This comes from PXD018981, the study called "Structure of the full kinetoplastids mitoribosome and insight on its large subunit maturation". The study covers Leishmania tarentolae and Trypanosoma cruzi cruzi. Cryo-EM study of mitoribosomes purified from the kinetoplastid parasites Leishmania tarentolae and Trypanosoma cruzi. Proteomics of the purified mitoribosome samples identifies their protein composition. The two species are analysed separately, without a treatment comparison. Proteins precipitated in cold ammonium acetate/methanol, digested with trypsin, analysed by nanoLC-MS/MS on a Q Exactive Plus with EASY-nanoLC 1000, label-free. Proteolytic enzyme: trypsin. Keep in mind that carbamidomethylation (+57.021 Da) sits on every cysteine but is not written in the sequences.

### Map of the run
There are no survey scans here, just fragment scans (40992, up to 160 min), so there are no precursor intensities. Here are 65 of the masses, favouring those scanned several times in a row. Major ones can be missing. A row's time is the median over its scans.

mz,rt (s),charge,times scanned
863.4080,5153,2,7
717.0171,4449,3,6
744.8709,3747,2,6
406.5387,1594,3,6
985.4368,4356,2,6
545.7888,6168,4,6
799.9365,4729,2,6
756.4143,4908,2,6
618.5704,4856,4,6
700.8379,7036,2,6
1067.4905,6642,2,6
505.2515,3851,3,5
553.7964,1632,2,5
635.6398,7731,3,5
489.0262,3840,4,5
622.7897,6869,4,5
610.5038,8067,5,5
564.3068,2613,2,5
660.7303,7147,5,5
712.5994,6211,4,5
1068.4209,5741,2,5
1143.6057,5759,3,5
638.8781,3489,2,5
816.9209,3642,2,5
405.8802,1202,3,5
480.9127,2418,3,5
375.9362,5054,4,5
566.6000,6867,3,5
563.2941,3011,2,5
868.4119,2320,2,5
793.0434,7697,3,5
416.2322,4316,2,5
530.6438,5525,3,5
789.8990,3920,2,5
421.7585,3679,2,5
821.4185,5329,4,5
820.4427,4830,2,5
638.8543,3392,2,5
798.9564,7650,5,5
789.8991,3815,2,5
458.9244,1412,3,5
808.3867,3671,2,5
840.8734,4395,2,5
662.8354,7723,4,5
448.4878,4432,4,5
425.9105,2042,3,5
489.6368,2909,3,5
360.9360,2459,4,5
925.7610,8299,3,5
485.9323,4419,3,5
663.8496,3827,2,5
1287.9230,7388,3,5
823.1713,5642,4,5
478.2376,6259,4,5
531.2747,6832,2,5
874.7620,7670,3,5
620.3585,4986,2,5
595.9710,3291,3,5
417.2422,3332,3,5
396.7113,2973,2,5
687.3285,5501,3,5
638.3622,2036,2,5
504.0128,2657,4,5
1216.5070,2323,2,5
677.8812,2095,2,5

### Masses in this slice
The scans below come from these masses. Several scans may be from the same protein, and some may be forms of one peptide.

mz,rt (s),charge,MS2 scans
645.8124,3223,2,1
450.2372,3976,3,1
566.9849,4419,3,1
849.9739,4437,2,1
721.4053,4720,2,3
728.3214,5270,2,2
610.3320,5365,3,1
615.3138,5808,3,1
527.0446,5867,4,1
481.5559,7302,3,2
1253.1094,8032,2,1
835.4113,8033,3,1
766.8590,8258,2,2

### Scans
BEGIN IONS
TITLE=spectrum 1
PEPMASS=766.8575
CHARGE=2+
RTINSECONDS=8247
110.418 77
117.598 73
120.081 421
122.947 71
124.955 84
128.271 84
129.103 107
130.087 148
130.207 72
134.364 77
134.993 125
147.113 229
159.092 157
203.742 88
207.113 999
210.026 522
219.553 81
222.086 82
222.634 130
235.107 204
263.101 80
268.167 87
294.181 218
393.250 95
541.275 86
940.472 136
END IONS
ID: SFDNEFDWVVFK
Match probability: 90%
Source protein: Uncharacterized protein (LtaPh_2214500, A0A640KHV4)
Annotation: [(207.113, "a2+"), (120.081, "F immonium"), (147.113, "y1+"), (294.181, "y2+"), (235.107, "b2+"), (159.092, "W immonium"), (130.087, "y1-NH3+"), (129.103, "y1-H2O+"), (393.250, "y3+"), (263.101, "internal FD")]

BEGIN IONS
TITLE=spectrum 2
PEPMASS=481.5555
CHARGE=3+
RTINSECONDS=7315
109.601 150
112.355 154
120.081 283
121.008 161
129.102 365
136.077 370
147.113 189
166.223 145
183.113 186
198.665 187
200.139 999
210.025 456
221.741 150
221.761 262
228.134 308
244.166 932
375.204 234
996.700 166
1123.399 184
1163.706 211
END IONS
ID: no confident match

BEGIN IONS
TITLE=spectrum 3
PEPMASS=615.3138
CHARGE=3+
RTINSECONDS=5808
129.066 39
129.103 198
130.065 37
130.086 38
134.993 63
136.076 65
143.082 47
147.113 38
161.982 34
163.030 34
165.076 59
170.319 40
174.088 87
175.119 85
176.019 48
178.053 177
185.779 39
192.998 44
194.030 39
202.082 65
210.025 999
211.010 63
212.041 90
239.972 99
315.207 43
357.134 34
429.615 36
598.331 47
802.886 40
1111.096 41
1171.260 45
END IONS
ID: not identified

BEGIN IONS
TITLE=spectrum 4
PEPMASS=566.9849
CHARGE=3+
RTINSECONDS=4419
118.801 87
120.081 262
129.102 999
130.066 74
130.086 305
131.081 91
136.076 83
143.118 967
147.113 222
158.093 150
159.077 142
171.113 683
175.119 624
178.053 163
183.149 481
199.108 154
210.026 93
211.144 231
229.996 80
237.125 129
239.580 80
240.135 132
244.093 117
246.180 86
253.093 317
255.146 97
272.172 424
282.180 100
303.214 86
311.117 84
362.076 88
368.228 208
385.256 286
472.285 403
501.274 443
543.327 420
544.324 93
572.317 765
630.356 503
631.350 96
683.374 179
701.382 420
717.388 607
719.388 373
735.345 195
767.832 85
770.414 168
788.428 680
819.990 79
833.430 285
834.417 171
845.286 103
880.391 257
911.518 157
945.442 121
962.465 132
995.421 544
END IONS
ID: EKLTGTAPIASSASPLR
Match probability: 98%
Source protein: Uncharacterized protein (LtaPh_2214500, A0A640KHV4)
Annotation: [(788.428, "y8+"), (175.119, "y1+"), (717.388, "y7+"), (630.356, "b6+"), (543.327, "y5+"), (701.382, "b7+"), (472.285, "b4+"), (385.256, "y3+"), (368.228, "y3-NH3+"), (683.374, "b7-H2O+"), (770.414, "y8-H2O+"), (911.518, "b9+"), (158.093, "y1-NH3+"), (240.135, "b2-H2O+"), (282.180, "internal API")]
Likely also present: GLENFATQPR (2+, m/z 566.79): b2+ 171.113, y2+ 272.172, y5+ 572.317, y6+ 719.388, y7+ 833.430, y8+ 962.465

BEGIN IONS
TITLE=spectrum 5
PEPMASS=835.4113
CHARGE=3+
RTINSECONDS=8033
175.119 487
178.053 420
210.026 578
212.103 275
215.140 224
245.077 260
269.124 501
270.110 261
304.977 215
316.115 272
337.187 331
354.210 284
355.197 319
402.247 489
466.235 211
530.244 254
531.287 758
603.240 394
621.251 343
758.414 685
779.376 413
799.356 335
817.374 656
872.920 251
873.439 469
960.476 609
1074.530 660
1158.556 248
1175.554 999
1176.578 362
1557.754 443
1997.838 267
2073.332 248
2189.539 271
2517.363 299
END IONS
ID: SAFDEALTLPNGITNSDNIENLR
Match probability: 90%
Source protein: Uncharacterized protein (LtaPh_2214500, A0A640KHV4)
Annotation: [(1175.554, "y10+"), (531.287, "y4+"), (758.414, "y6+"), (1074.530, "y9+"), (817.374, "b8-H2O+"), (960.476, "y8+"), (269.124, "internal PNG"), (402.247, "y3+"), (175.119, "y1+"), (873.439, "y7+"), (603.240, "b6-H2O+"), (621.251, "b6+"), (212.103, "internal PN"), (316.115, "internal DEA"), (245.077, "internal DE"), (215.140, "internal LT")]

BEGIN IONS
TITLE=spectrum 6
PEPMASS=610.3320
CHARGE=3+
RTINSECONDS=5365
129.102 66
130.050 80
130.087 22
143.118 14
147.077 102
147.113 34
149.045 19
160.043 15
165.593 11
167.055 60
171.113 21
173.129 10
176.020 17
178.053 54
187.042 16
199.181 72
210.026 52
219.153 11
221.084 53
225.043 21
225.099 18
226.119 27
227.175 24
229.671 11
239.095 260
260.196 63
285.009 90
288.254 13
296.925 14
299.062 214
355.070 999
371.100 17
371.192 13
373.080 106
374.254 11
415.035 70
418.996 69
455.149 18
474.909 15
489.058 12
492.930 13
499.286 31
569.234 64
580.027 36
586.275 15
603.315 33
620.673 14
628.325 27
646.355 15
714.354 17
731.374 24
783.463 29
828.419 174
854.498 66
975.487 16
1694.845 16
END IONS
ID: IIEKGLEAFPQNNDLK
Match probability: 99%
Source protein: Uncharacterized protein (LtaPh_2214500, A0A640KHV4)
Annotation: [(828.419, "y7+"), (199.181, "a2+"), (129.102, "y1-H2O+"), (854.498, "b8+"), (260.196, "y2+"), (147.113, "y1+"), (603.315, "y5+"), (783.463, "b7+"), (227.175, "b2+"), (731.374, "y6+"), (130.087, "y1-NH3+"), (975.487, "y8+"), (586.275, "y5-NH3+")]

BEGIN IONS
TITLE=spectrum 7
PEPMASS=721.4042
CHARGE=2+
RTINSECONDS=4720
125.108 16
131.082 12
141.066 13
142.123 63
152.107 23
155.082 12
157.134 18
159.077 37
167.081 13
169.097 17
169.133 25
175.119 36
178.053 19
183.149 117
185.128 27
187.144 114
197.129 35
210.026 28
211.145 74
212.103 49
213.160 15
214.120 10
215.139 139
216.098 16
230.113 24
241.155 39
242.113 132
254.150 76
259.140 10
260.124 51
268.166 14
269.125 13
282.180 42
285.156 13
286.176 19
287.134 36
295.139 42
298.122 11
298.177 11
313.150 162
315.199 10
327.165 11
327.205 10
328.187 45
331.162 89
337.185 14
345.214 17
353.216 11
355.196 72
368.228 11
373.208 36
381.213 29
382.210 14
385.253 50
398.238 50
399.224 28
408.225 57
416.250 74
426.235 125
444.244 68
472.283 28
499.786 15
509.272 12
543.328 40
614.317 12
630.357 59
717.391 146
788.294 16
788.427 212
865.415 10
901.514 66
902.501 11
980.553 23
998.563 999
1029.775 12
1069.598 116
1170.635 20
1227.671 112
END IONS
Against scan 4, the neutral mass is about 257.14 Da lighter. The peaks in common include that scan's y1+, y3+, y5+, y7+ and y8+. Moved by the same mass: that scan's b4+ to 215.139 (b2+ here), b6+ to 373.208 (b4+ here), b7+ to 444.244 (b5+ here).
ID: LTGTAPIASSASPLR
Match probability: 99%
Source protein: Uncharacterized protein (LtaPh_2214500, A0A640KHV4)
Annotation: [(998.563, "y10+"), (788.427, "y8+"), (717.391, "y7+"), (215.139, "b2+"), (242.113, "internal TGT-H2O"), (426.235, "b5-H2O+"), (183.149, "internal PI-CO"), (1069.598, "y11+"), (187.144, "a2+"), (1227.671, "y13+"), (331.162, "internal TGTA"), (254.150, "b3-H2O+"), (416.250, "a5+"), (211.145, "internal PI"), (355.196, "b4-H2O+"), (444.244, "b5+"), (901.514, "y9+"), (630.357, "y6+"), (260.124, "internal TGT"), (385.253, "y3+"), (212.103, "internal GTA-H2O"), (282.180, "internal API"), (543.328, "y5+"), (159.077, "internal TG"), (175.119, "y1+"), (373.208, "b4+"), (197.129, "b2-H2O+"), (472.283, "y4+"), (185.128, "internal IA"), (230.113, "internal GTA"), (980.553, "y10-H2O+"), (157.134, "internal IA-CO"), (169.097, "internal AP"), (345.214, "a4+"), (499.786, "y10++"), (141.066, "internal TG-H2O"), (131.082, "internal TG-CO"), (353.216, "internal APIA"), (368.228, "y3-NH3+"), (327.165, "internal GTAP"), (298.177, "internal SPL")]

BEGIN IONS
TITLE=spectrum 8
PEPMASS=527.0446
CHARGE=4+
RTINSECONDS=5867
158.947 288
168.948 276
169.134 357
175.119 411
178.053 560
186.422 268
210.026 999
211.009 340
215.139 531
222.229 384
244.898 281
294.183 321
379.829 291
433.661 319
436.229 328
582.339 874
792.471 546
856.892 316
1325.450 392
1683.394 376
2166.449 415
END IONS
ID: unassigned

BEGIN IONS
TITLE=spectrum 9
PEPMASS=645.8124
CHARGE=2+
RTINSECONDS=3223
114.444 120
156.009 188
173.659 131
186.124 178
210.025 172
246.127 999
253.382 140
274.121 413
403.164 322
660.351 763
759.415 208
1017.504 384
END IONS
ID: CLEEVPMREK
Match probability: 90%
Source protein: Uncharacterized protein (LtaPh_2214500, A0A640KHV4)
Annotation: [(246.127, "a2+"), (660.351, "y5+"), (274.121, "b2+"), (1017.504, "y8+"), (403.164, "b3+"), (759.415, "y6+")]

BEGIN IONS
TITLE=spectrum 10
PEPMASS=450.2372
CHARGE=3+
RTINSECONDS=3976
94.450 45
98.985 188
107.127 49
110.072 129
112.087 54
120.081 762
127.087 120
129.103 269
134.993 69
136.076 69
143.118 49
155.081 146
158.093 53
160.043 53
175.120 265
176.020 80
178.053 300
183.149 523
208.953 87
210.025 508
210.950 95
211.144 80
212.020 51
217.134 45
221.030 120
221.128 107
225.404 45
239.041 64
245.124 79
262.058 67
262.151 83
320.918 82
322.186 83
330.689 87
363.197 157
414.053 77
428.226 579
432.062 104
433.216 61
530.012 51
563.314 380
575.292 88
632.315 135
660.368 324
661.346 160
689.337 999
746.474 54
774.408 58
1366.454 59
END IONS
ID: RVGDFGGPISTSR
Match probability: 99%
Source protein: Uncharacterized protein (LtaPh_2214500, A0A640KHV4)
Annotation: [(689.337, "b7+"), (120.081, "b2-NH3++"), (428.226, "b4+"), (183.149, "internal PI-CO"), (563.314, "y5+"), (660.368, "y6+"), (175.120, "y1+"), (661.346, "a7+"), (363.197, "y3+"), (155.081, "internal GP"), (632.315, "b6+"), (127.087, "internal GP-CO"), (575.292, "b5+"), (330.689, "y6++"), (262.151, "y2+"), (211.144, "internal PI"), (245.124, "y2-NH3+"), (774.408, "y8+"), (112.087, "R-NH3 immonium"), (158.093, "y1-NH3+")]

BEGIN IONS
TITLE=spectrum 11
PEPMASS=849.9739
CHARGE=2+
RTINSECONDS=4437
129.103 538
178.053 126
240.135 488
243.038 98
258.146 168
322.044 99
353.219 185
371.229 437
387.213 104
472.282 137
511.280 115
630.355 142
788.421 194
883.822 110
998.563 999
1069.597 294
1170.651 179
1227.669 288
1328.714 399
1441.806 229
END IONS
The same neutral mass as scan 4, at another charge and at about the same time. The peaks in common include scan 4's b4+, b6+ and y8+.
ID: EKLTGTAPIASSASPLR
Match probability: 99%
Source protein: Uncharacterized protein (LtaPh_2214500, A0A640KHV4)
Annotation: [(998.563, "y10+"), (240.135, "b2-H2O+"), (371.229, "b3+"), (1328.714, "y14+"), (1069.597, "b11+"), (1227.669, "b13+"), (1441.806, "y15+"), (788.421, "y8+"), (353.219, "b3-H2O+"), (1170.651, "y12+"), (258.146, "b2+"), (630.355, "b6+"), (472.282, "b4+"), (511.280, "b5-H2O+")]

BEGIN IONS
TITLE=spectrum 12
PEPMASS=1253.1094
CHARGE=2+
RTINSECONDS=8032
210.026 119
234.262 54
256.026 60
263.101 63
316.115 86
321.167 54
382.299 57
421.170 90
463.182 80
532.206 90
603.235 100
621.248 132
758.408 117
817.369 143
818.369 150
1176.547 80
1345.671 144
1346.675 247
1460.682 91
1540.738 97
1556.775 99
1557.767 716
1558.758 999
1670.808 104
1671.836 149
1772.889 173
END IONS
ID: SAFDEALTLPN(deam)GITNSDNIENLR
Match probability: 80%
Close rivals: SAFDEALTLPNGITN(deam)SDNIENLR, probability 5%
Source protein: Uncharacterized protein (LtaPh_2214500, A0A640KHV4)
Annotation (top candidate): [(1558.758, "y14+ iso1"), (1557.767, "y14+"), (818.369, "b8-H2O+ iso1"), (1345.671, "y12+"), (817.369, "b8-H2O+"), (621.248, "b6+"), (758.408, "y6+"), (1670.808, "y15+"), (603.235, "b6-H2O+"), (1540.738, "y14-NH3+"), (1460.682, "y13+"), (532.206, "b5-H2O+"), (421.170, "b4+"), (316.115, "internal DEA"), (463.182, "internal AFDE"), (263.101, "internal FD")]

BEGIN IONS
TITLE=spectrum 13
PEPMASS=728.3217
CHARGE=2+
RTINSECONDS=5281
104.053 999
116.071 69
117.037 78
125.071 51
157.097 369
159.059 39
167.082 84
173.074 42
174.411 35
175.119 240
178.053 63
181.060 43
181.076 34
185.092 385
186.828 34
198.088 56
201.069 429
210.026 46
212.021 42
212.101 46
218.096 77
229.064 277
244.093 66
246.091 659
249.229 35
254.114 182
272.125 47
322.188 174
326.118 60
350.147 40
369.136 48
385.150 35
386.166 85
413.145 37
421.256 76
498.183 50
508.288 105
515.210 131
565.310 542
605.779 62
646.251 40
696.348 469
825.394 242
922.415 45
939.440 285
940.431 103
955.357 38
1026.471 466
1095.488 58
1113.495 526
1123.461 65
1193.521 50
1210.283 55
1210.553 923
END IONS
ID: MNPSSNEMGSVFR
Match probability: 99%
Source protein: Uncharacterized protein (LtaPh_2214500, A0A640KHV4)
Annotation: [(104.053, "M immonium"), (1210.553, "y11+"), (246.091, "b2+"), (565.310, "y5+"), (1113.495, "y10+"), (696.348, "y6+"), (1026.471, "y9+"), (185.092, "internal PS"), (157.097, "internal PS-CO"), (939.440, "y8+"), (229.064, "b2-NH3+"), (825.394, "y7+"), (175.119, "y1+"), (254.114, "internal PSS-H2O"), (322.188, "y2+"), (515.210, "internal PSSNE"), (508.288, "y4+"), (386.166, "internal NPSS"), (167.082, "internal PS-H2O"), (218.096, "a2+"), (421.256, "y3+"), (244.093, "internal NE"), (605.779, "y11++"), (326.118, "b3-NH3+"), (1095.488, "y10-H2O+"), (1193.521, "y11-NH3+"), (272.125, "internal PSS"), (212.101, "internal NP"), (922.415, "y8-NH3+"), (646.251, "internal PSSNEM"), (413.145, "b4-NH3+")]

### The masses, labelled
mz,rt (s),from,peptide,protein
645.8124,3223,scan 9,CLEEVPMREK,Uncharacterized protein (A0A640KHV4)
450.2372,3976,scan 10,RVGDFGGPISTSR,Uncharacterized protein (A0A640KHV4)
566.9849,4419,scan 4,EKLTGTAPIASSASPLR,Uncharacterized protein (A0A640KHV4)
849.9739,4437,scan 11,EKLTGTAPIASSASPLR,Uncharacterized protein (A0A640KHV4)
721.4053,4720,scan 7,LTGTAPIASSASPLR,Uncharacterized protein (A0A640KHV4)
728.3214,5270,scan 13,MNPSSNEMGSVFR,Uncharacterized protein (A0A640KHV4)
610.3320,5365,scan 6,IIEKGLEAFPQNNDLK,Uncharacterized protein (A0A640KHV4)
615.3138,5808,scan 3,unassigned,-
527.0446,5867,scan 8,unassigned,-
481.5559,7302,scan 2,unassigned,-
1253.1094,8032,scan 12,SAFDEALTLPN(deam)GITNSDNIENLR (site uncertain),Uncharacterized protein (A0A640KHV4)
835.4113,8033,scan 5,SAFDEALTLPNGITNSDNIENLR,Uncharacterized protein (A0A640KHV4)
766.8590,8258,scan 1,SFDNEFDWVVFK,Uncharacterized protein (A0A640KHV4)

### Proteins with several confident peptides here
- Scans 1, 4, 5, 6, 7, 9, 10, 11, 12 and 13: 8 peptides of Uncharacterized protein (LtaPh_2214500, A0A640KHV4). These scans cover residues 108-117, 189-211, 340-355, 359-375, 396-407 and 415-440 of its 445 residues.